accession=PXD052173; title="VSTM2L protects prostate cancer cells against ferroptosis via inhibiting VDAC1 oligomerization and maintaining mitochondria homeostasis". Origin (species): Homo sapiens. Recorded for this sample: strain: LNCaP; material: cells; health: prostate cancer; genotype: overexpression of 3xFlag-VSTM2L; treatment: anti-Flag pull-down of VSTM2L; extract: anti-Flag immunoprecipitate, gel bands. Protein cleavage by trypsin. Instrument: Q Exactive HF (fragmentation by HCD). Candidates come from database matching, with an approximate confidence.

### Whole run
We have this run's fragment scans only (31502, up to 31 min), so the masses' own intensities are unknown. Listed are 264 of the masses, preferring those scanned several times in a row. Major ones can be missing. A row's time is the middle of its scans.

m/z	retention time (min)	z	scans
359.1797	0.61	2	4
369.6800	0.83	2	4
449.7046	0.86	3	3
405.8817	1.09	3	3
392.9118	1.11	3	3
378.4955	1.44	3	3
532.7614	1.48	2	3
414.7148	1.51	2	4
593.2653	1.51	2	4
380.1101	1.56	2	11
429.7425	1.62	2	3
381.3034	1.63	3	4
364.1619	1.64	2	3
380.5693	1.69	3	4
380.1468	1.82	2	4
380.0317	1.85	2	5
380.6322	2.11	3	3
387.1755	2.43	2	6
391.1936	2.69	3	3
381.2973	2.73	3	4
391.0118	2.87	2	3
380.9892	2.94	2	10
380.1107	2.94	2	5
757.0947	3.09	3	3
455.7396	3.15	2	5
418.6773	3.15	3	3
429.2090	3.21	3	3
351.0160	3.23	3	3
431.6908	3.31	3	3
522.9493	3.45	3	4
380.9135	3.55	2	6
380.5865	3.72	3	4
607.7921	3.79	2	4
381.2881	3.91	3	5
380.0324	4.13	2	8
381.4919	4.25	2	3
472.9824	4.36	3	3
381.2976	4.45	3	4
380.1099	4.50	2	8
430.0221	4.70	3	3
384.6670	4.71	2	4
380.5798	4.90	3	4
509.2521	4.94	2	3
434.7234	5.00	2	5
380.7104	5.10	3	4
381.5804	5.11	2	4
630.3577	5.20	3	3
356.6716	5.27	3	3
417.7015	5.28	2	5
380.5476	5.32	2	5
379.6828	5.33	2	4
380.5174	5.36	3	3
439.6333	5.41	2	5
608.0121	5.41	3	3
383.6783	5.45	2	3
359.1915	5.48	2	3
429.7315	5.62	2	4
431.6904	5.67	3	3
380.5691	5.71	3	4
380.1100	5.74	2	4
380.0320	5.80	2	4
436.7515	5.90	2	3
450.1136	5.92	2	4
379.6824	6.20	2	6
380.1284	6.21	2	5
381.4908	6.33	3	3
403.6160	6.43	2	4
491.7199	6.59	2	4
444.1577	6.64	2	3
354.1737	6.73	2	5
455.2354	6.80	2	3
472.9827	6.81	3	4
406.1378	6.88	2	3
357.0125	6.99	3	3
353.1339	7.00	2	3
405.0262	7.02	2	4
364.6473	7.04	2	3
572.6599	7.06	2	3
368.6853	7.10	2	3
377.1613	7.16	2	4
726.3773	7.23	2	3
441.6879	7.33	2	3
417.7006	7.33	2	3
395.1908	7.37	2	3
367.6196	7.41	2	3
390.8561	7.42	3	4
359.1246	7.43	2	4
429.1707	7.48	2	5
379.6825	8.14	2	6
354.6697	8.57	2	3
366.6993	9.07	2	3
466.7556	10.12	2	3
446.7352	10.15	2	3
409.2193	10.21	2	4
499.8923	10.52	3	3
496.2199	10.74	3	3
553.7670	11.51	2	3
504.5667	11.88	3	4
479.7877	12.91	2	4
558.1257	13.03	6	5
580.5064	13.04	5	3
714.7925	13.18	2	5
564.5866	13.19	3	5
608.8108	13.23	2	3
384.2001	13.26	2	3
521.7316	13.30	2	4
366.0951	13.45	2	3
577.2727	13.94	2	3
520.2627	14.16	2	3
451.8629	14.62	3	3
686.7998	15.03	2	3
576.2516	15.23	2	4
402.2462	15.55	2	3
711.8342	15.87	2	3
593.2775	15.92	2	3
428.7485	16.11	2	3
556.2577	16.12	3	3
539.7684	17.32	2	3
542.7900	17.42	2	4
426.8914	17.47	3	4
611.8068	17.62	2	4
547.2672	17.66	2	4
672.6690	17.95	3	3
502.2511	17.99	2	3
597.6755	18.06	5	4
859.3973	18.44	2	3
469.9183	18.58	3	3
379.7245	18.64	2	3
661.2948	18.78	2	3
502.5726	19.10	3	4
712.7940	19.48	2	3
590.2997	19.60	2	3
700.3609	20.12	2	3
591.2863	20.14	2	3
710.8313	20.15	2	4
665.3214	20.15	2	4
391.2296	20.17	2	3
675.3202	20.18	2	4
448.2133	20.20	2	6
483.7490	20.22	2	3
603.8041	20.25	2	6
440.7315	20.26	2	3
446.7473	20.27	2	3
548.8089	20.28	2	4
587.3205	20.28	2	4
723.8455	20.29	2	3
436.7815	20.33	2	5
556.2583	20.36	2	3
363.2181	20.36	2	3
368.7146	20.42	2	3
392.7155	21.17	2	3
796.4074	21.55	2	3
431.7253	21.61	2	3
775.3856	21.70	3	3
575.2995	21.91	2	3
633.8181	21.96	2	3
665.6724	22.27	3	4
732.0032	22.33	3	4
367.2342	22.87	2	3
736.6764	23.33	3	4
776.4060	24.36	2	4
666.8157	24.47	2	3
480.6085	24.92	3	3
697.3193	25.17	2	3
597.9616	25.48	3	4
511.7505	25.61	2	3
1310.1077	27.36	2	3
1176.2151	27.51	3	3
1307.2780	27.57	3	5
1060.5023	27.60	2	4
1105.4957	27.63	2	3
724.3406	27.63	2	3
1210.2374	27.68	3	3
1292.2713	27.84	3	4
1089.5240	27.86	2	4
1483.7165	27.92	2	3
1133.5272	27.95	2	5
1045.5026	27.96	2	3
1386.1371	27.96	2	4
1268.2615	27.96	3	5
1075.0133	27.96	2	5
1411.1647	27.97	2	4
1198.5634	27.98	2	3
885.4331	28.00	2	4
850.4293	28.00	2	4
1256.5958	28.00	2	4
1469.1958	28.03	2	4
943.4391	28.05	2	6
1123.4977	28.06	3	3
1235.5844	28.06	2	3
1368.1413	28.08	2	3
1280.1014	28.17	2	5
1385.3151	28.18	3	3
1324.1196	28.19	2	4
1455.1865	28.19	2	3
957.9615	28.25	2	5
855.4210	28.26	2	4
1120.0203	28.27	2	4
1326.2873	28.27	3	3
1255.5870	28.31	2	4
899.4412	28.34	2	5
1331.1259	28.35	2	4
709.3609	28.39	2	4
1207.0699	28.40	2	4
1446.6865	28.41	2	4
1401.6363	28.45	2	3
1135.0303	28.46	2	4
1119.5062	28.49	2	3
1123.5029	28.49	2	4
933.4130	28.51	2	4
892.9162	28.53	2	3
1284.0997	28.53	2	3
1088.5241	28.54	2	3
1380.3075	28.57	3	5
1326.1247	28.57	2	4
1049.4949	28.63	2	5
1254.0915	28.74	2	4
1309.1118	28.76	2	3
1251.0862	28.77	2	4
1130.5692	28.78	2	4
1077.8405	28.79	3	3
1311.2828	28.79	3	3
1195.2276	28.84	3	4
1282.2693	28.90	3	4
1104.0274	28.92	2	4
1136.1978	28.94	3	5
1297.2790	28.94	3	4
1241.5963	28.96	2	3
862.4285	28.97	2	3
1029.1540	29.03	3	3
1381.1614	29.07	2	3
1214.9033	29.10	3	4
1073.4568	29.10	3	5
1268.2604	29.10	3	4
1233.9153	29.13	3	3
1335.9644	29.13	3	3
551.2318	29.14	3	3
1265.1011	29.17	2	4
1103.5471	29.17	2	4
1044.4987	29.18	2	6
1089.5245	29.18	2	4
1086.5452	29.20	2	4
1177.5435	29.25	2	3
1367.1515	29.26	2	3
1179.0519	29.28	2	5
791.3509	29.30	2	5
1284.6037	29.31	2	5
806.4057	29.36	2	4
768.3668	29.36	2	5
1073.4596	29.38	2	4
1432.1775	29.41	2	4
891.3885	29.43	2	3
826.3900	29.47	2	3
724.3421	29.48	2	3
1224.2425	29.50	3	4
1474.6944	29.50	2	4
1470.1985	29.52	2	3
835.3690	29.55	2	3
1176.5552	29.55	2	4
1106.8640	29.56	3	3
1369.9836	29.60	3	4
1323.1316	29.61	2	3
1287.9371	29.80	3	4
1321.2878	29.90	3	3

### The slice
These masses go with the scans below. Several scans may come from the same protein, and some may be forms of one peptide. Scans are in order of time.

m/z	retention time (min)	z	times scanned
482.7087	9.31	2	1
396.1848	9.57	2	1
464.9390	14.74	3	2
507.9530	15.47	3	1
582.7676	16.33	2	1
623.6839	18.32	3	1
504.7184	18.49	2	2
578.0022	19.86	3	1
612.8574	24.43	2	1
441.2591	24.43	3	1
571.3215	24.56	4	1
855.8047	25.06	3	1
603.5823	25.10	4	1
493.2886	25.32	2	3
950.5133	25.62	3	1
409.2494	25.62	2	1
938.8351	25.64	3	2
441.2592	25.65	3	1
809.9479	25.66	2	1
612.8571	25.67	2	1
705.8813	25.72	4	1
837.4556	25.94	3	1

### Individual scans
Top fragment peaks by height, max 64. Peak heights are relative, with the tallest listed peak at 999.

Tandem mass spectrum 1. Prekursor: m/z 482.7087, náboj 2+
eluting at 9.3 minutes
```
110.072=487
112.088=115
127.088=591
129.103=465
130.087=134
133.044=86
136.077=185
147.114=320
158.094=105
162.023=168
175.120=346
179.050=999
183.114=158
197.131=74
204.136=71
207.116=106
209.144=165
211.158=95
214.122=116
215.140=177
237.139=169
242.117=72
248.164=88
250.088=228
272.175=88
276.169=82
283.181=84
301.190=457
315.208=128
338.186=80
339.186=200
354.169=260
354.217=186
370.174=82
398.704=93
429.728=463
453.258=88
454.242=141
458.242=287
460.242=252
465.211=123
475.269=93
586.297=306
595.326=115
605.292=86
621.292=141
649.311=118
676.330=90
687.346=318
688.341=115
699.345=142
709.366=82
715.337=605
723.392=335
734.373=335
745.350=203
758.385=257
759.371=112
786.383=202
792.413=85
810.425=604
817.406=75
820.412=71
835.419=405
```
Putative IDs:
1) RSVDQEAC[Carbamidomethyl] [95%]
From: V-set and transmembrane domain-containing protein 2-like protein (VSTM2L, Q96N03)
Explained peaks:
- 179.05: y1
- 715.34: b6
- 687.35: a6
- 586.30: b5
- 458.24: b4
- 758.39: a7
- 250.09: y2
- 786.38: b7
- 112.09: imm. R-NH3
- 133.04: imm. C(cam)

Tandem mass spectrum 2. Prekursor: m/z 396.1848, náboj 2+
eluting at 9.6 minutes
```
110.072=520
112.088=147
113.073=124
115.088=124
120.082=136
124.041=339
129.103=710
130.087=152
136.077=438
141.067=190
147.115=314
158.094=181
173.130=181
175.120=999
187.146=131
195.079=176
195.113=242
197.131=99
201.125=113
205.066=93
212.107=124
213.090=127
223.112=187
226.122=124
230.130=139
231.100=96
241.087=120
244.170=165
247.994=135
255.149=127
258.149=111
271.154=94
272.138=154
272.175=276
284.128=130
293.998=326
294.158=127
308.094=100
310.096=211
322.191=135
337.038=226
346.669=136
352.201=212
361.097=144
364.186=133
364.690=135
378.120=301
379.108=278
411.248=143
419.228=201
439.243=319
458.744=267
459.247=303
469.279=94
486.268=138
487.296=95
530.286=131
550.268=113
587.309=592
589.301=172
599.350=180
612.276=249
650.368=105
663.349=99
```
Putative IDs:
1) GM[Oxidation]GAHFR [99%]
From: rRNA methyltransferase 3, mitochondrial (MRM3, Q9HC36)
Explained peaks:
- 175.12: y1
- 587.31: y5
- 110.07: imm. H
- 459.25: y3
- 141.07: b2-CH4SO
- 158.09: y1-NH3
- 112.09: imm. R-NH3
- 120.08: imm. F
- 322.19: y2
- 364.19: parent-CH4SO 2+
- 530.29: y4
- 294.16: y5 2+
- 205.07: b2

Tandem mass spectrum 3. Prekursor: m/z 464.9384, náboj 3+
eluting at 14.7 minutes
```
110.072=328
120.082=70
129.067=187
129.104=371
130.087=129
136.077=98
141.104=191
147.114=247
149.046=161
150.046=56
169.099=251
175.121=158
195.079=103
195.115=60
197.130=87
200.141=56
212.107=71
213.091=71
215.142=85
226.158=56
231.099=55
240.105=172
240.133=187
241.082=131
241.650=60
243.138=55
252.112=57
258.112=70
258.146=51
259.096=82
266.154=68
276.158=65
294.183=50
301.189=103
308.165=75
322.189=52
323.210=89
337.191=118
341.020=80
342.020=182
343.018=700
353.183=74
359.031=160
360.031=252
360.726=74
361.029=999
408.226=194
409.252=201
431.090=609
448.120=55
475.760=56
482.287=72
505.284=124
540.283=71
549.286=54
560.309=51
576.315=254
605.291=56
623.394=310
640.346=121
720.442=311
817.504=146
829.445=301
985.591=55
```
Putative IDs:
1) APPAAPAPPPPKPGK [99%]
From: V-set and transmembrane domain-containing protein 2-like protein (VSTM2L, Q96N03)
Explained peaks:
- 129.10: y1-H2O
- 720.44: y7
- 623.39: y6
- 576.32: b7
- 169.10: b2
- 147.11: y1
- 409.25: y8 2+
- 408.23: b5
- 141.10: a2
- 817.50: y8
- 130.09: y1-NH3
- 505.28: b6
- 337.19: b4
- 301.19: y3
- 323.21: internal PPK
- 215.14: y4 2+
- 360.73: y7 2+
- 266.15: b3
- 985.59: y10

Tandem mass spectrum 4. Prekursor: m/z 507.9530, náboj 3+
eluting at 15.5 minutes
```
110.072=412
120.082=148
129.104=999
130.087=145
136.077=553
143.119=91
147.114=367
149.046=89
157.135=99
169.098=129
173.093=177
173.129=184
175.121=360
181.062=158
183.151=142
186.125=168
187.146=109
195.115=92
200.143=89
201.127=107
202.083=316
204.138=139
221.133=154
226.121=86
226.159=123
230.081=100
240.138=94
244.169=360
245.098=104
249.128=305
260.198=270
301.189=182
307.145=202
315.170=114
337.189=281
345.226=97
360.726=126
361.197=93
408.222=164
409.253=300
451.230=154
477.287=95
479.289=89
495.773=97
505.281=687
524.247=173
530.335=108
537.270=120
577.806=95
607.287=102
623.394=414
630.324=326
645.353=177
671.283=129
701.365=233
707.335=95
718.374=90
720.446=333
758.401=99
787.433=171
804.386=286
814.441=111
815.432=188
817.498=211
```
Compared with scan 3, the neutral mass is about 129.04 Da heavier. The peaks in common include scan 3's y1, y3, y6, y7, y7 2+, y8 and y8 2+. Shifted by that mass: that scan's b5 to 537.27 (b6 here).
Putative IDs:
1) EAPPAAPAPPPPKPGK [90%]
From: V-set and transmembrane domain-containing protein 2-like protein (VSTM2L, Q96N03)
Explained peaks:
- 129.10: y1-H2O
- 623.39: y6
- 147.11: y1
- 720.45: y7
- 409.25: y8 2+
- 817.50: y8
- 301.19: y3
- 173.09: a2
- 186.13: y2-H2O
- 130.09: y1-NH3
- 204.14: y2
- 360.73: y7 2+
- 537.27: b6

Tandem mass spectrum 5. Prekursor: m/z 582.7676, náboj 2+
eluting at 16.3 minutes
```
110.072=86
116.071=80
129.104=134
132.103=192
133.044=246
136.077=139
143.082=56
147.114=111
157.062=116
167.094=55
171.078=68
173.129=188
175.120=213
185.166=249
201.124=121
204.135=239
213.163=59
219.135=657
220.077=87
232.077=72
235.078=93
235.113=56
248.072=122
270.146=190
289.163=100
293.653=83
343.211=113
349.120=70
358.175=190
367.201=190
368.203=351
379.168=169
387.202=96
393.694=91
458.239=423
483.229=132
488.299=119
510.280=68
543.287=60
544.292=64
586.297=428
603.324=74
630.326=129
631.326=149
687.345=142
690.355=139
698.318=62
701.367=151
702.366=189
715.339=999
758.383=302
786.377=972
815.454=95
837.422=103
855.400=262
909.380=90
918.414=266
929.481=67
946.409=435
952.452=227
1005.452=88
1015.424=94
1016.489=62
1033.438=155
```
Relative to scan 1, this peptide measures about 200.12 Da heavier. Recurring here: that scan's b4, b5, b6 and b7. Moved by the same mass: that scan's y1 to 379.17 (y3 here).
Putative IDs:
1) RSVDQEAC[Carbamidomethyl]SL [99%]
From: V-set and transmembrane domain-containing protein 2-like protein (VSTM2L, Q96N03)
Explained peaks:
- 715.34: b6
- 786.38: b7
- 219.14: y2
- 946.41: b8
- 586.30: b5
- 458.24: b4
- 758.38: a7
- 918.41: a8
- 133.04: imm. C(cam)
- 132.10: y1
- 358.18: b6 2+
- 379.17: y3
- 1033.44: b9
- 687.35: a6
- 248.07: internal C[Carbamidomethyl]S
- 201.12: y2-H2O
- 343.21: b3
- 1015.42: b9-H2O
- 393.69: b7 2+
- 1005.45: a9
- 220.08: internal C[Carbamidomethyl]S-CO
- 293.65: b5 2+
- 232.08: internal AC[Carbamidomethyl]
- 698.32: b6-NH3
Looks chimeric with: M[Oxidation]SNLASGVPDR [z=2] - y1 175.12, b2 235.08, b3 349.12, y3 387.20, y6 630.33, y7 701.37

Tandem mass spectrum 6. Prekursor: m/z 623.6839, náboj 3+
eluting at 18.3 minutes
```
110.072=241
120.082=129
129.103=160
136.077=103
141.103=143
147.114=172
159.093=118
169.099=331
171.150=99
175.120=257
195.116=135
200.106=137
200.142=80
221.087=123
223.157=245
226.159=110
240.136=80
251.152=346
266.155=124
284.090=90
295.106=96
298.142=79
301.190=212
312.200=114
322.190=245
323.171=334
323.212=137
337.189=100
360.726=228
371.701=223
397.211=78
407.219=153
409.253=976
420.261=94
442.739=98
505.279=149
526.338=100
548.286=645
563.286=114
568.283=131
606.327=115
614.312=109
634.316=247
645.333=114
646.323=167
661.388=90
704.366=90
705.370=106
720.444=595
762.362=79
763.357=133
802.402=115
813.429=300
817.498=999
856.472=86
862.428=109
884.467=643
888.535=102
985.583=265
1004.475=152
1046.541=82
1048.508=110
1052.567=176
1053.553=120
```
Compared with scan 4, the neutral mass is about 347.19 Da heavier. The peaks in common include scan 4's y1, y3, y7, y7 2+, y8 and y8 2+. Shifted by that mass: that scan's b6 to 884.47 (b9 here).
Putative IDs:
1) HLPEAPPAAPAPPPPKPGK [99%]
From: V-set and transmembrane domain-containing protein 2-like protein (VSTM2L, Q96N03)
Explained peaks:
- 817.50: y8
- 409.25: y8 2+
- 548.29: b5
- 884.47: b9
- 720.44: y7
- 251.15: b2
- 323.17: b6 2+
- 169.10: internal AP
- 813.43: b8
- 985.58: y10
- 223.16: a2
- 110.07: imm. H
- 360.73: y7 2+
- 371.70: b7 2+
- 301.19: y3
- 1052.57: b11
- 147.11: y1
- 129.10: y1-H2O
- 407.22: b8 2+
- 505.28: internal PPAAPA
- 141.10: internal AP-CO
- 323.21: internal PPK
- 195.12: internal PP
- 645.33: b6
- 312.20: y6 2+
- 563.29: internal PEAPPA
- 888.54: y9
- 526.34: y5
- 337.19: internal APPA
- 442.74: b9 2+
- 420.26: internal PPPK
- 661.39: y14 2+
- 856.47: a9
- 240.14: internal PAA
- 298.14: internal PEA

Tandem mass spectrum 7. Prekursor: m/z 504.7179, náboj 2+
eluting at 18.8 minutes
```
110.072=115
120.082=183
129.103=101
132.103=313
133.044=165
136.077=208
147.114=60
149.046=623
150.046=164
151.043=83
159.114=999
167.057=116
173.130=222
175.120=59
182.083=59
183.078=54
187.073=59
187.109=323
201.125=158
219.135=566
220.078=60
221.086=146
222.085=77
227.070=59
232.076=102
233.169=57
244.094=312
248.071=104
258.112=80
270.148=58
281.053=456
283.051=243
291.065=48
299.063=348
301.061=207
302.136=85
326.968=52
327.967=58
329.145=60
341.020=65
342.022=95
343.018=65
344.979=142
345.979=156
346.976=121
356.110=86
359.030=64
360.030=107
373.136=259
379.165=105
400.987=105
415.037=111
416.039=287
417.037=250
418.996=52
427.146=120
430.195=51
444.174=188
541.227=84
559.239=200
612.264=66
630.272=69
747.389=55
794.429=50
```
Relative to scan 5, the neutral mass is about 156.10 Da lighter. The peaks in common include that scan's y1, y2 and y3. Shifted by that mass: that scan's b3 to 187.11 (b2 here), b4 to 302.14 (b3 here), b5 to 430.20 (b4 here), b6 to 559.24 (b5 here), b7 to 630.27 (b6 here).
Putative IDs:
1) SVDQEAC[Carbamidomethyl]SL [99%]
From: V-set and transmembrane domain-containing protein 2-like protein (VSTM2L, Q96N03)
Explained peaks:
- 159.11: a2
- 219.14: y2
- 187.11: b2
- 132.10: y1
- 373.14: internal DQE
- 559.24: b5
- 444.17: internal DQEA
- 133.04: imm. C(cam)
- 201.13: y2-H2O
- 379.17: y3
- 302.14: b3
- 541.23: b5-H2O
- 630.27: b6
- 612.26: b6-H2O
- 329.15: internal QEA
- 430.20: b4

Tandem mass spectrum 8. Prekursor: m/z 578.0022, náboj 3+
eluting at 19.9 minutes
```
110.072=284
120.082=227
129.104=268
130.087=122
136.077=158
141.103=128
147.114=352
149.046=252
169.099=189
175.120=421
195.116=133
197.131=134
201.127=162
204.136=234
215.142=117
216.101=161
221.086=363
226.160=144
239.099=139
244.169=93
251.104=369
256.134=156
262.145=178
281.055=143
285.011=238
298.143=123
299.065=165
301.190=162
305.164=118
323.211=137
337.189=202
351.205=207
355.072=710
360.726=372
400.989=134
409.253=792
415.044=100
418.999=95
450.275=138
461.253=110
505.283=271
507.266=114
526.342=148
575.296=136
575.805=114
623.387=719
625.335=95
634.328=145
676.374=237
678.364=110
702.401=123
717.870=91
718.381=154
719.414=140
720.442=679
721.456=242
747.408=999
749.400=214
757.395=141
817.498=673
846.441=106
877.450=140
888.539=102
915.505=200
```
Against scan 6, this peptide measures about 137.05 Da lighter. Recurring here: that scan's y1, y3, y5, y7, y7 2+, y8, y8 2+ and y9. Moved by the same mass: that scan's b8 to 676.37 (b7 here), b9 to 747.41 (b8 here), b11 to 915.51 (b10 here).
Putative IDs:
1) LPEAPPAAPAPPPPKPGK [90%]
From: V-set and transmembrane domain-containing protein 2-like protein (VSTM2L, Q96N03)
Explained peaks:
- 747.41: b8
- 409.25: y8 2+
- 623.39: y6
- 720.44: y7
- 817.50: y8
- 360.73: y7 2+
- 147.11: y1
- 505.28: internal PPAAPA
- 129.10: y1-H2O
- 676.37: b7
- 204.14: y2
- 337.19: internal APPA
- 915.51: b10
- 301.19: y3
- 526.34: y5
- 719.41: a8
- 323.21: internal PPK
- 298.14: internal PEA
- 130.09: y1-NH3
- 215.14: y4 2+
- 888.54: y9

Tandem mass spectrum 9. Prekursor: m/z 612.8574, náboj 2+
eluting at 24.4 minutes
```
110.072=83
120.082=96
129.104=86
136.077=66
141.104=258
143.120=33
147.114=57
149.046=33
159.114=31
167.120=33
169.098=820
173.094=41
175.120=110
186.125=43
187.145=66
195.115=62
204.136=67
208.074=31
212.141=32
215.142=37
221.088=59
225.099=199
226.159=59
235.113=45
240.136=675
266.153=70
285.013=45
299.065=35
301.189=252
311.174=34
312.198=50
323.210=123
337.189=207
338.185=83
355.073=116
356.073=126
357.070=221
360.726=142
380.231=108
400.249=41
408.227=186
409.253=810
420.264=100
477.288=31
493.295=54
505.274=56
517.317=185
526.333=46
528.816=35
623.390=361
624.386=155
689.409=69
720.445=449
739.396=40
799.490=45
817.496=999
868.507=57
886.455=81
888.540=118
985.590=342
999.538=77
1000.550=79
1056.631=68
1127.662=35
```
Against scan 3, this peptide measures about 168.09 Da lighter. Recurring here: that scan's y1, y3, y6, y7, y7 2+, y8, y8 2+ and y10. Shifted by that mass: that scan's b4 to 169.10 (b2 here), b5 to 240.14 (b3 here), b6 to 337.19 (b4 here), b7 to 408.23 (b5 here).
Putative IDs:
1) PAAPAPPPPKPGK [99%]
From: V-set and transmembrane domain-containing protein 2-like protein (VSTM2L, Q96N03)
Explained peaks:
- 817.50: y8
- 169.10: b2
- 409.25: y8 2+
- 240.14: b3
- 720.45: y7
- 623.39: y6
- 985.59: y10
- 141.10: a2
- 301.19: y3
- 337.19: b4
- 408.23: b5
- 517.32: internal PPPPK
- 360.73: y7 2+
- 323.21: internal PPK
- 888.54: y9
- 380.23: a5
- 420.26: internal PPPK
- 129.10: y1-H2O
- 266.15: internal PAP
- 1056.63: y11
- 204.14: y2
- 195.12: internal PP
- 226.16: internal PK
- 147.11: y1
- 505.27: b6
- 493.30: y10 2+
- 312.20: y6 2+
- 526.33: y5
- 186.13: y2-H2O
- 528.82: y11 2+
- 1127.66: y12
- 311.17: internal AAPA
- 167.12: internal PP-CO
- 212.14: a3
- 477.29: a6

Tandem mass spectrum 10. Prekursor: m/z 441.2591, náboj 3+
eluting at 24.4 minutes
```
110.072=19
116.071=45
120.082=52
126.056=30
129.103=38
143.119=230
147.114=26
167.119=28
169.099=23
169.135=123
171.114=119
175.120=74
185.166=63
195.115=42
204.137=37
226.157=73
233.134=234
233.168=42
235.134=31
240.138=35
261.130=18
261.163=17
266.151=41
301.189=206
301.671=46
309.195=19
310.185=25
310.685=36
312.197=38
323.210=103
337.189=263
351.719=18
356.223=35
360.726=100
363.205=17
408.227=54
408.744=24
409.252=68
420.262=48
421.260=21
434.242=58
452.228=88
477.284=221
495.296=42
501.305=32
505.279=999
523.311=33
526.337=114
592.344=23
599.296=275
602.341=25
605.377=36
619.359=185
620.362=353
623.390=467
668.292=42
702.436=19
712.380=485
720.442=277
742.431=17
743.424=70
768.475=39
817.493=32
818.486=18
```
Against scan 3, this peptide measures about 71.04 Da lighter. Recurring here: that scan's y1, y3, y6, y7, y7 2+, y8 and y8 2+. Shifted by that mass: that scan's b3 to 195.12 (b2 here), b4 to 266.15 (b3 here), b5 to 337.19 (b4 here), b6 to 434.24 (b5 here), b7 to 505.28 (b6 here).
Putative IDs:
1) PPAAPAPPPPKPGK [99%]
From: V-set and transmembrane domain-containing protein 2-like protein (VSTM2L, Q96N03)
Explained peaks:
- 505.28: b6
- 623.39: y6
- 720.44: y7
- 337.19: b4
- 477.28: a6
- 301.19: y3
- 526.34: y5
- 323.21: internal PPK
- 360.73: y7 2+
- 226.16: internal PK
- 409.25: y8 2+
- 434.24: b5
- 408.23: internal PAAPA
- 420.26: internal PPPK
- 195.12: b2
- 266.15: b3
- 129.10: y1-H2O
- 312.20: y6 2+
- 204.14: y2
- 240.14: internal PAA
- 817.49: y8
- 167.12: a2
- 147.11: y1
- 169.10: internal PA
- 309.20: a4
- 363.21: internal PAPP

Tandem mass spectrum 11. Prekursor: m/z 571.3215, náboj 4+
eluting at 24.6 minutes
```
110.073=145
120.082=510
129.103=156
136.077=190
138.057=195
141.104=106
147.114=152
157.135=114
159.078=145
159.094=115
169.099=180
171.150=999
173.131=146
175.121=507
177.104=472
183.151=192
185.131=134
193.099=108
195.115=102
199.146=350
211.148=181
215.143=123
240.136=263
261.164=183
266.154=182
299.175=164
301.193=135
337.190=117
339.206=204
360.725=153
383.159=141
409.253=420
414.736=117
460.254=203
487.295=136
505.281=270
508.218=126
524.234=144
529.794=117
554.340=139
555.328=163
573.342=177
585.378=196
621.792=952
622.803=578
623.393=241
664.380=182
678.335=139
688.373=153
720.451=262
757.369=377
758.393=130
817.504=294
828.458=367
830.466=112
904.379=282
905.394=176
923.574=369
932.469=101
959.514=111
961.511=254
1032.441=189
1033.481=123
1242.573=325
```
Relative to scan 6, the neutral mass is about 413.23 Da heavier. Shared peaks include scan 6's y1, y3, y7, y7 2+, y8 and y8 2+. Shifted by that mass, divided by the ion's charge: scan 6's b2 to 664.38 (b6 here), b5 to 961.51 (b9 here), b6 2+ to 529.79 (b10 2+ here).
Putative IDs:
1) NSVLHLPEAPPAAPAPPPPKPGK [90%]
From: V-set and transmembrane domain-containing protein 2-like protein (VSTM2L, Q96N03)
Explained peaks:
- 409.25: y8 2+
- 817.50: y8
- 720.45: y7
- 961.51: b9
- 623.39: y6
- 664.38: b6
- 129.10: y1-H2O
- 360.73: y7 2+
- 147.11: y1
- 110.07: imm. H
- 301.19: y3
- 215.14: y4 2+
- 529.79: b10 2+
- 830.47: b17 2+

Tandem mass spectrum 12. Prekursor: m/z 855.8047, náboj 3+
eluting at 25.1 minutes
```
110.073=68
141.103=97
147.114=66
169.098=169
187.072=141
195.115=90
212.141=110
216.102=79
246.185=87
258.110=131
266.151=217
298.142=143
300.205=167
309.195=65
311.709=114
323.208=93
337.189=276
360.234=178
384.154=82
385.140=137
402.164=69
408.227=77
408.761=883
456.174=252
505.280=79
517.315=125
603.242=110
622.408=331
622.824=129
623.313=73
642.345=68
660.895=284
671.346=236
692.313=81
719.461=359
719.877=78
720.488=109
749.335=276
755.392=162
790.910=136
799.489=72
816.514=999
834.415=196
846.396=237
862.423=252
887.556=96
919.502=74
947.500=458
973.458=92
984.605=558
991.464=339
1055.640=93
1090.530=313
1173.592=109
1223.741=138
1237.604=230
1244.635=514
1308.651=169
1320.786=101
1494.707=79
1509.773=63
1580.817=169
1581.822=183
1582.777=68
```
Relative to scan 11, the neutral mass is about 283.14 Da heavier. Recurring here: scan 11's y1. Moved by the same mass, divided by the ion's charge: scan 11's b6 to 947.50 (b9 here), b9 to 1244.64 (b12 here), b10 2+ to 671.35 (b13 2+ here).
Putative IDs:
1) PGENSVLHLPEAPPAAPAPPPPKPGK [85%]
From: V-set and transmembrane domain-containing protein 2-like protein (VSTM2L, Q96N03)
Explained peaks:
- 1244.64: b12
- 947.50: b9
- 671.35: b13 2+
- 834.42: b8
- 1581.82: b16 13C
- 1580.82: b16
- 755.39: b15 2+
- 790.91: b16 2+
- 622.82: b12 2+
- 1173.59: b11
- 719.88: b14 2+
- 919.50: a9
- 110.07: imm. H
- 147.11: y1
- 1509.77: b15

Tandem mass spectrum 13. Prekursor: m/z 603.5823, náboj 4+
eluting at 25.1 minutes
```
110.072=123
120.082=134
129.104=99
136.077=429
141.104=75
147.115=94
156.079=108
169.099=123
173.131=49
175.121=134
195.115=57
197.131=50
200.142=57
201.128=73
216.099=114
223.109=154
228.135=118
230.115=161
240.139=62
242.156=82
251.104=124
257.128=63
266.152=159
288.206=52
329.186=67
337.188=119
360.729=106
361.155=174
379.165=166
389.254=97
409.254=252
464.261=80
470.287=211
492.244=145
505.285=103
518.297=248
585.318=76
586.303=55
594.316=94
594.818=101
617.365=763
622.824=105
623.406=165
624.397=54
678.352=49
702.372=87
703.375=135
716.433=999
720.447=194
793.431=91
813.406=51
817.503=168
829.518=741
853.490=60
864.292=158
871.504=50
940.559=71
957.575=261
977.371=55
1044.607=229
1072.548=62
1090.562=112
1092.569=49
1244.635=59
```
Relative to scan 11, this peptide measures about 129.04 Da heavier. Recurring here: scan 11's y1, y7, y7 2+, y8 and y8 2+. Moved by the same mass, divided by the ion's charge: scan 11's b6 to 793.43 (b7 here), b9 to 1090.56 (b10 here), b10 2+ to 594.32 (b11 2+ here).
Putative IDs:
1) ENSVLHLPEAPPAAPAPPPPKPGK [90%]
From: V-set and transmembrane domain-containing protein 2-like protein (VSTM2L, Q96N03)
Explained peaks:
- 409.25: y8 2+
- 720.45: y7
- 817.50: y8
- 110.07: imm. H
- 216.10: a2
- 1090.56: b10
- 360.73: y7 2+
- 594.82: b11 2+ 13C
- 129.10: y1-H2O
- 594.32: b11 2+
- 147.12: y1
- 793.43: b7
- 585.32: b11-H2O 2+
- 1072.55: b10-H2O
- 871.50: y9-NH3
- 678.35: b13 2+

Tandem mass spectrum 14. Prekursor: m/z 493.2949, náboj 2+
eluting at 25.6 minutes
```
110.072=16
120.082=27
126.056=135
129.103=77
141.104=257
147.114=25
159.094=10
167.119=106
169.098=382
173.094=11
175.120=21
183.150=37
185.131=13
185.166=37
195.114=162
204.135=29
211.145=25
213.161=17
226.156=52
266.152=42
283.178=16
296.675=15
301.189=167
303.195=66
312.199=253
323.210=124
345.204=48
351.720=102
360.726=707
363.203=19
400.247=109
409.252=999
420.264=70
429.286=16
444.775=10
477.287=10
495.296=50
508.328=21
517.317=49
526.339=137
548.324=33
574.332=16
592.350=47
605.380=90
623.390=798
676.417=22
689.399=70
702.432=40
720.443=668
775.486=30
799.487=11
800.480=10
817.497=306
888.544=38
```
Against scan 9, this peptide measures about 239.12 Da lighter. Shared peaks include that scan's y5, y6, y6 2+, y7, y7 2+, y8, y8 2+ and y9. Moved by the same mass: that scan's b6 to 266.15 (b3 here).
Putative IDs:
1) PAPPPPKPGK [99%]
From: V-set and transmembrane domain-containing protein 2-like protein (VSTM2L, Q96N03)
Explained peaks:
- 409.25: y8 2+
- 623.39: y6
- 360.73: y7 2+
- 720.44: y7
- 169.10: b2
- 817.50: y8
- 141.10: a2
- 312.20: y6 2+
- 301.19: y3
- 195.11: internal PP
- 526.34: y5
- 323.21: internal PPK
- 167.12: internal PP-CO
- 129.10: y1-H2O
- 420.26: internal PPPK
- 226.16: internal PK
- 517.32: internal PPPPK
- 266.15: b3
- 888.54: y9
- 204.14: y2
- 147.11: y1
- 363.20: b4
- 429.29: y4
- 283.18: y3-H2O
- 444.78: y9 2+
- 477.29: internal PPKPG

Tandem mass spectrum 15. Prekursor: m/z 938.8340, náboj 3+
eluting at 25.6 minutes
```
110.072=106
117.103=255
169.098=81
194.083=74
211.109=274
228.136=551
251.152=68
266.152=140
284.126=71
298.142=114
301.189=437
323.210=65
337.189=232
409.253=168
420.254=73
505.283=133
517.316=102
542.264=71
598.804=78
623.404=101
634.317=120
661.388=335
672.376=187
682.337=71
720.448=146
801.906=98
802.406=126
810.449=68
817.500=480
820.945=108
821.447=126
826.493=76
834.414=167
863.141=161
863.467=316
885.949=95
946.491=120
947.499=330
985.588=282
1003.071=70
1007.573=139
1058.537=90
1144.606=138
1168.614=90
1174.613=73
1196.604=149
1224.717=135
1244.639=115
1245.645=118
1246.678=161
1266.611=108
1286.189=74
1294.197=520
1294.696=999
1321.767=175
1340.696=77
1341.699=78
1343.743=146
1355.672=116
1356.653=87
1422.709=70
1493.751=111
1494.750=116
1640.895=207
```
Putative IDs:
1) VQPGENSVLHLPEAPPAAPAPPPPKPGK, carrying a sodium ion in place of a proton (+21.982 Da) at an undetermined site [40%]
From: V-set and transmembrane domain-containing protein 2-like protein (VSTM2L, Q96N03), if the peptide is right
Explained peaks:
- 1294.70: y26 2+ 13C
- 228.14: b2
- 1294.20: y26 2+
- 817.50: y8
- 301.19: y3
- 661.39: y14 2+
- 985.59: y10
- 211.11: b2-NH3
- 337.19: internal APPA
- 1640.90: y17
- 1321.77: y14
- 409.25: y8 2+
- 720.45: y7
- 266.15: internal APP
- 1224.72: y13
- 505.28: internal PPAAPA
- 821.45: y17 2+ 13C
- 1494.75: b14 13C
- 1493.75: b14
- 820.95: y17 2+
- 110.07: imm. H
- 517.32: internal PPPPK
- 1174.61: b11
- 284.13: internal PGE
- 1422.71: b13
- 323.21: internal PPK

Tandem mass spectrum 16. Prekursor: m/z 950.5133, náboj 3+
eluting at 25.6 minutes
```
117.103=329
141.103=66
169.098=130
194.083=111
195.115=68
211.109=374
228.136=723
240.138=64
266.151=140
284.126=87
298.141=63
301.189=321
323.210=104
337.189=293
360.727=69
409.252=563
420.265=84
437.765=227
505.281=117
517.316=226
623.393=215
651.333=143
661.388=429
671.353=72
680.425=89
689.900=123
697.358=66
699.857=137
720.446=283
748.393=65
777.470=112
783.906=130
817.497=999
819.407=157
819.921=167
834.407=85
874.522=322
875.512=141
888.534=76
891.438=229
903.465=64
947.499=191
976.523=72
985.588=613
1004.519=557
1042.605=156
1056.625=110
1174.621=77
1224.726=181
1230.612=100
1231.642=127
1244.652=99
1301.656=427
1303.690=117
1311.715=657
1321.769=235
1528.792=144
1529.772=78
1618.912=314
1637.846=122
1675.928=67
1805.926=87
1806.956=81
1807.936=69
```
Putative IDs:
1) VQPGENSVLH[Carbamidomethyl]LPEAPPAAPAPPPPKPGK [15%]
2) VQPGE[Carbamidomethyl]NSVLHLPEAPPAAPAPPPPKPGK [15%]
3) VQPGENSVLHLPE[Carbamidomethyl]APPAAPAPPPPKPGK [5%]
From: V-set and transmembrane domain-containing protein 2-like protein (VSTM2L, Q96N03), if the peptide is right
Explained peaks (best match):
- 817.50: y8
- 228.14: b2
- 1311.72: y26 2+
- 985.59: y10
- 409.25: y8 2+
- 661.39: y14 2+
- 211.11: b2-NH3
- 301.19: y3
- 1618.91: y17
- 337.19: internal APPA
- 720.45: y7
- 1321.77: y14
- 517.32: internal PPPPK
- 623.39: y6
- 1224.73: y13
- 1528.79: b14
- 266.15: internal APP
- 169.10: internal AP
- 1231.64: b11
- 505.28: internal PPAAPA
- 1056.63: y11
- 323.21: internal PPK
- 284.13: internal PGE
- 420.27: internal PPPK
- 888.53: y9
- 360.73: y7 2+
- 195.12: internal PP
- 141.10: internal AP-CO
- 298.14: internal PEA

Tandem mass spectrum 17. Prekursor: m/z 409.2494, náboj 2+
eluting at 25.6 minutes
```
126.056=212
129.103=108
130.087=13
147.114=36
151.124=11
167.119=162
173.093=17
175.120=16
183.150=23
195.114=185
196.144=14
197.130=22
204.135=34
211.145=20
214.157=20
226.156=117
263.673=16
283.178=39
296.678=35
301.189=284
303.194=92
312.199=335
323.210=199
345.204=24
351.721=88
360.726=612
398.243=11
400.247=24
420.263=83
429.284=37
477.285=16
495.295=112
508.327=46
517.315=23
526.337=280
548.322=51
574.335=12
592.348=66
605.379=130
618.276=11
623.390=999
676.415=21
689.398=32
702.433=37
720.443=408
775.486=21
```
Compared with scan 14, the neutral mass is about 168.09 Da lighter. Recurring here: scan 14's y2, y3, y4, y5, y6, y6 2+, y7 and y7 2+. Shifted by that mass: scan 14's b4 to 195.11 (b2 here).
Putative IDs:
1) PPPPKPGK [99%]
From: V-set and transmembrane domain-containing protein 2-like protein (VSTM2L, Q96N03)
Explained peaks:
- 623.39: y6
- 360.73: y7 2+
- 720.44: y7
- 312.20: y6 2+
- 301.19: y3
- 526.34: y5
- 323.21: internal PPK
- 195.11: b2
- 167.12: a2
- 226.16: internal PK
- 129.10: y1-H2O
- 420.26: internal PPPK
- 283.18: y3-H2O
- 429.28: y4
- 147.11: y1
- 204.14: y2
- 400.25: parent-H2O 2+
- 517.32: b5
- 477.29: internal PPKPG
- 263.67: y5 2+
- 130.09: y1-NH3
- 574.34: internal PPPKPG

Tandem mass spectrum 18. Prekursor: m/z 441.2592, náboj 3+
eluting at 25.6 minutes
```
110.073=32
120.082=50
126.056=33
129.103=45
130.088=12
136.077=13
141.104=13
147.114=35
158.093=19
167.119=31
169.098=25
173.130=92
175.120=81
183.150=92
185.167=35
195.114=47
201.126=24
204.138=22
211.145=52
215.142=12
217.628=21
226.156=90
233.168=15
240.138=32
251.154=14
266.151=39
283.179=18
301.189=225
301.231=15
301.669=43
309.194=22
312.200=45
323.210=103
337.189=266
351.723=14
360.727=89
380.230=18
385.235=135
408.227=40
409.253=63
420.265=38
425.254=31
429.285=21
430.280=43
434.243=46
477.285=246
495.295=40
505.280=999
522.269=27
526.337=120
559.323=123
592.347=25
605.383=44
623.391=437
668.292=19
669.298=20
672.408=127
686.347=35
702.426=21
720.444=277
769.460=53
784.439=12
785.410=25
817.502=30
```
The same precursor as scan 10. The peaks in common include scan 10's y3, y5, y6, y6 2+, y7, y7 2+, y8 and y8 2+.
Putative IDs:
1) PPAAPAPPPPKPGK [99%]
From: V-set and transmembrane domain-containing protein 2-like protein (VSTM2L, Q96N03)
Explained peaks:
- 505.28: b6
- 623.39: y6
- 720.44: y7
- 337.19: b4
- 477.29: a6
- 301.19: y3
- 526.34: y5
- 323.21: internal PPK
- 226.16: internal PK
- 360.73: y7 2+
- 409.25: y8 2+
- 195.11: b2
- 434.24: b5
- 312.20: y6 2+
- 129.10: y1-H2O
- 408.23: internal PAAPA
- 266.15: b3
- 420.27: internal PPPK
- 147.11: y1
- 167.12: a2
- 817.50: y8
- 169.10: internal PA
- 309.19: a4
- 204.14: y2
- 429.29: y4
- 380.23: internal PKPG
- 283.18: y3-H2O
- 141.10: internal PA-CO
- 130.09: y1-NH3

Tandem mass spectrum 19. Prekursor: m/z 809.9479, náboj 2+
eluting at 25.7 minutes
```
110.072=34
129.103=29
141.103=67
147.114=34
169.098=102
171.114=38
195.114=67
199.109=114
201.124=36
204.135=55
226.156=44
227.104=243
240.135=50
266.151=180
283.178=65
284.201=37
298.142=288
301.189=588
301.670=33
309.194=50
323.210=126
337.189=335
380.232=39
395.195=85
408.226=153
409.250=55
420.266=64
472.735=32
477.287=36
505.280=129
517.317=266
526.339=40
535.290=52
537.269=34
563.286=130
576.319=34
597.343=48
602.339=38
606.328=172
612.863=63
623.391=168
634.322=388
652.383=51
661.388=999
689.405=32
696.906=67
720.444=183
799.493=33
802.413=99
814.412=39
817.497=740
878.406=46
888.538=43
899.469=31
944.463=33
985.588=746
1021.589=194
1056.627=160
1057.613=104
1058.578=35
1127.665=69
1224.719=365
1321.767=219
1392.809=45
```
Compared with scan 4, the neutral mass is about 97.04 Da heavier. The peaks in common include that scan's y1, y2, y3, y6, y7, y8 and y8 2+. Shifted by that mass: that scan's b6 to 634.32 (b7 here).
Putative IDs:
1) PEAPPAAPAPPPPKPGK [99%]
From: V-set and transmembrane domain-containing protein 2-like protein (VSTM2L, Q96N03)
Explained peaks:
- 661.39: y14 2+
- 985.59: y10
- 817.50: y8
- 301.19: y3
- 634.32: b7
- 1224.72: y13
- 337.19: internal APPA
- 298.14: b3
- 517.32: internal PPPPK
- 227.10: b2
- 1321.77: y14
- 720.44: y7
- 266.15: internal APP
- 606.33: a7
- 623.39: y6
- 1056.63: y11
- 408.23: internal PAAPA
- 563.29: b6
- 505.28: internal PPAAPA
- 323.21: internal PPK
- 199.11: a2
- 169.10: internal AP
- 802.41: b9
- 395.20: b4
- 1127.67: y12
- 141.10: internal AP-CO
- 195.11: internal PP
- 696.91: y15 2+
- 283.18: y3-H2O
- 420.27: internal PPPK
- 612.86: y13 2+
- 204.14: y2
- 409.25: y8 2+
- 535.29: a6
- 240.14: internal PAA
- 1392.81: y15
- 226.16: internal PK
- 888.54: y9
- 526.34: y5
- 380.23: internal PKPG
- 477.29: internal PPKPG
- 147.11: y1
- 899.47: b10
- 129.10: y1-H2O

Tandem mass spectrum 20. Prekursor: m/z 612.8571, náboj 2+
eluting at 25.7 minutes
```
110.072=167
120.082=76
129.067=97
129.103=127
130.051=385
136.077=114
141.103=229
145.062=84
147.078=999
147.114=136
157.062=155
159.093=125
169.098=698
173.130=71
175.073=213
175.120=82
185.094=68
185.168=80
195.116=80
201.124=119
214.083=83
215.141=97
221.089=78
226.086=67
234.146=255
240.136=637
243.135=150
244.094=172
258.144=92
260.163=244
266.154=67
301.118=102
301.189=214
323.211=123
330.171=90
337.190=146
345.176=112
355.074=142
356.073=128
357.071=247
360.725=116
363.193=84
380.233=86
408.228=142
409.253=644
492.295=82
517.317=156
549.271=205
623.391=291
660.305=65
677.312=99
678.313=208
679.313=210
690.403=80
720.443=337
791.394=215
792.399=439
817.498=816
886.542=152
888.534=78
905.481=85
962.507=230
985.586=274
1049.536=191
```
The same precursor as scan 9. Recurring here: that scan's y3, y6, y7, y7 2+, y8, y8 2+, y9 and y10.
Putative IDs:
1) PAAPAPPPPKPGK [99%]
From: V-set and transmembrane domain-containing protein 2-like protein (VSTM2L, Q96N03)
Explained peaks:
- 817.50: y8
- 169.10: b2
- 409.25: y8 2+
- 240.14: b3
- 720.44: y7
- 623.39: y6
- 985.59: y10
- 141.10: a2
- 301.19: y3
- 517.32: internal PPPPK
- 337.19: b4
- 408.23: b5
- 147.11: y1
- 129.10: y1-H2O
- 323.21: internal PPK
- 360.73: y7 2+
- 380.23: a5
- 888.53: y9
- 266.15: internal PAP

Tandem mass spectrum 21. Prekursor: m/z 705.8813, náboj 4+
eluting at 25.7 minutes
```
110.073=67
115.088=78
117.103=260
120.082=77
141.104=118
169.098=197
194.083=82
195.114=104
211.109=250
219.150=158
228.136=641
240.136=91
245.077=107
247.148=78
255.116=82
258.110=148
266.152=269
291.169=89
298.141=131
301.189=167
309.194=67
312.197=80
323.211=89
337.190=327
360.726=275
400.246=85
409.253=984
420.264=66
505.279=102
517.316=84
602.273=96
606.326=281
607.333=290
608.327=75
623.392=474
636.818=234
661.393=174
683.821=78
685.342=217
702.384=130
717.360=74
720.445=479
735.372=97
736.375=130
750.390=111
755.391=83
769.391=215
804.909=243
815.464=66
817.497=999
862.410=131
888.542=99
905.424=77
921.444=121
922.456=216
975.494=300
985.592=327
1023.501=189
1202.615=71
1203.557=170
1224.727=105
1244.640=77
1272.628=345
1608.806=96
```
Putative IDs:
1) VQPGENS[Formyl]VLHLPEAPPAAPAPPPPKPGK [35%]
From: V-set and transmembrane domain-containing protein 2-like protein (VSTM2L, Q96N03), if the peptide is right
Explained peaks:
- 817.50: y8
- 409.25: y8 2+
- 228.14: b2
- 720.45: y7
- 623.39: y6
- 985.59: y10
- 337.19: internal APPA
- 360.73: y7 2+
- 266.15: internal APP
- 211.11: b2-NH3
- 169.10: internal AP
- 661.39: y14 2+
- 301.19: y3
- 298.14: internal PEA
- 141.10: internal AP-CO
- 750.39: b14 2+
- 1224.73: y13
- 195.11: internal PP
- 505.28: internal PPAAPA
- 888.54: y9
- 240.14: internal PAA
- 323.21: internal PPK
- 517.32: internal PPPPK
- 312.20: y6 2+
- 1202.62: b11
- 110.07: imm. H
- 420.26: internal PPPK

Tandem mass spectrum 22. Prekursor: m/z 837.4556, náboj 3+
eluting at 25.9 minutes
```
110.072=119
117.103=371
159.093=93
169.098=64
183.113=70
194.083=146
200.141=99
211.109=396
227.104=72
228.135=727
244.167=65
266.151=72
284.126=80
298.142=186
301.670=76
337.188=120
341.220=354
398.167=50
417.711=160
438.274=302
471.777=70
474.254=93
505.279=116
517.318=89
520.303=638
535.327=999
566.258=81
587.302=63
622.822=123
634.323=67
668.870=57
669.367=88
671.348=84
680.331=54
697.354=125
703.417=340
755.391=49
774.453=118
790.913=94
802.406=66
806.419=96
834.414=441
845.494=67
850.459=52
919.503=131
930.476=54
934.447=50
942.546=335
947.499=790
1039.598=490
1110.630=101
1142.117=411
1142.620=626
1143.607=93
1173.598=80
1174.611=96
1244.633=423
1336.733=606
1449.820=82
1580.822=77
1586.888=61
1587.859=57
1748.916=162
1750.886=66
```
Putative IDs:
1) VQPGENSVLHLPEAPPAAPAPPPPK [99%]
From: V-set and transmembrane domain-containing protein 2-like protein (VSTM2L, Q96N03)
Explained peaks:
- 535.33: y5
- 228.14: b2
- 520.30: y11 2+
- 1142.62: y23 2+ 13C
- 1336.73: y14
- 1039.60: y11
- 1142.12: y23 2+
- 211.11: b2-NH3
- 341.22: y3
- 703.42: y7
- 942.55: y10
- 438.27: y4
- 298.14: internal PEA
- 337.19: internal APPA
- 110.07: imm. H
- 774.45: y8
- 505.28: internal PPAAPA
- 1110.63: y12
- 200.14: a2
- 669.37: y14 2+ 13C
- 1449.82: y15
- 284.13: internal PGE
- 266.15: internal APP
- 227.10: internal PE
- 471.78: y10 2+
- 845.49: y9
- 244.17: y2
- 169.10: internal AP
- 1586.89: y16
- 668.87: y14 2+
- 398.17: internal PGEN

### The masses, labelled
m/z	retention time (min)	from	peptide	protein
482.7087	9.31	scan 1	RSVDQEAC[Carbamidomethyl]	VSTM2L
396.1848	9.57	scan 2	GM[Oxidation]GAHFR	MRM3
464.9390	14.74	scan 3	APPAAPAPPPPKPGK	VSTM2L
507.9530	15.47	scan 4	EAPPAAPAPPPPKPGK	VSTM2L
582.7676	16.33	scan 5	RSVDQEAC[Carbamidomethyl]SL	VSTM2L
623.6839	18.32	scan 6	HLPEAPPAAPAPPPPKPGK	VSTM2L
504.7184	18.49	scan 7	SVDQEAC[Carbamidomethyl]SL	VSTM2L
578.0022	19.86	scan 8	LPEAPPAAPAPPPPKPGK	VSTM2L
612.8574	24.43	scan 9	PAAPAPPPPKPGK	VSTM2L
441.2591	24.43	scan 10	PPAAPAPPPPKPGK	VSTM2L
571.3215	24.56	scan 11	NSVLHLPEAPPAAPAPPPPKPGK	VSTM2L
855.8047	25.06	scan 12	PGENSVLHLPEAPPAAPAPPPPKPGK	VSTM2L
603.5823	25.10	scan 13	ENSVLHLPEAPPAAPAPPPPKPGK	VSTM2L
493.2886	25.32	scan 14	PAPPPPKPGK	VSTM2L
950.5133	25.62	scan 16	VQPGENSVLH[Carbamidomethyl]LPEAPPAAPAPPPPKPGK (only a guess)	VSTM2L, if the peptide is right
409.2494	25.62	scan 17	PPPPKPGK	VSTM2L
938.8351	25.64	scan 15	VQPGENSVLHLPEAPPAAPAPPPPKPGK and a sodium ion in place of a proton (+21.982 Da), position not fixed by the fragments (only a guess)	VSTM2L, if the peptide is right
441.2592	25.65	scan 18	PPAAPAPPPPKPGK	VSTM2L
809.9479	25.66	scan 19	PEAPPAAPAPPPPKPGK	VSTM2L
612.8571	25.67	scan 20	PAAPAPPPPKPGK	VSTM2L
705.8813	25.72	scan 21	VQPGENS[Formyl]VLHLPEAPPAAPAPPPPKPGK (only a guess)	VSTM2L, if the peptide is right
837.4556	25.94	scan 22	VQPGENSVLHLPEAPPAAPAPPPPK	VSTM2L

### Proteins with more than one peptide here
- Scans 1, 3, 4, 5, 6, 7, 8, 9, 10, 11, 12, 13, 14, 17, 18, 19, 20 and 22: 16 peptides of V-set and transmembrane domain-containing protein 2-like protein (VSTM2L, Q96N03). These scans cover residues 163-190 and 195-204 of its 204 residues. Scans 15, 16 and 21 may belong here too.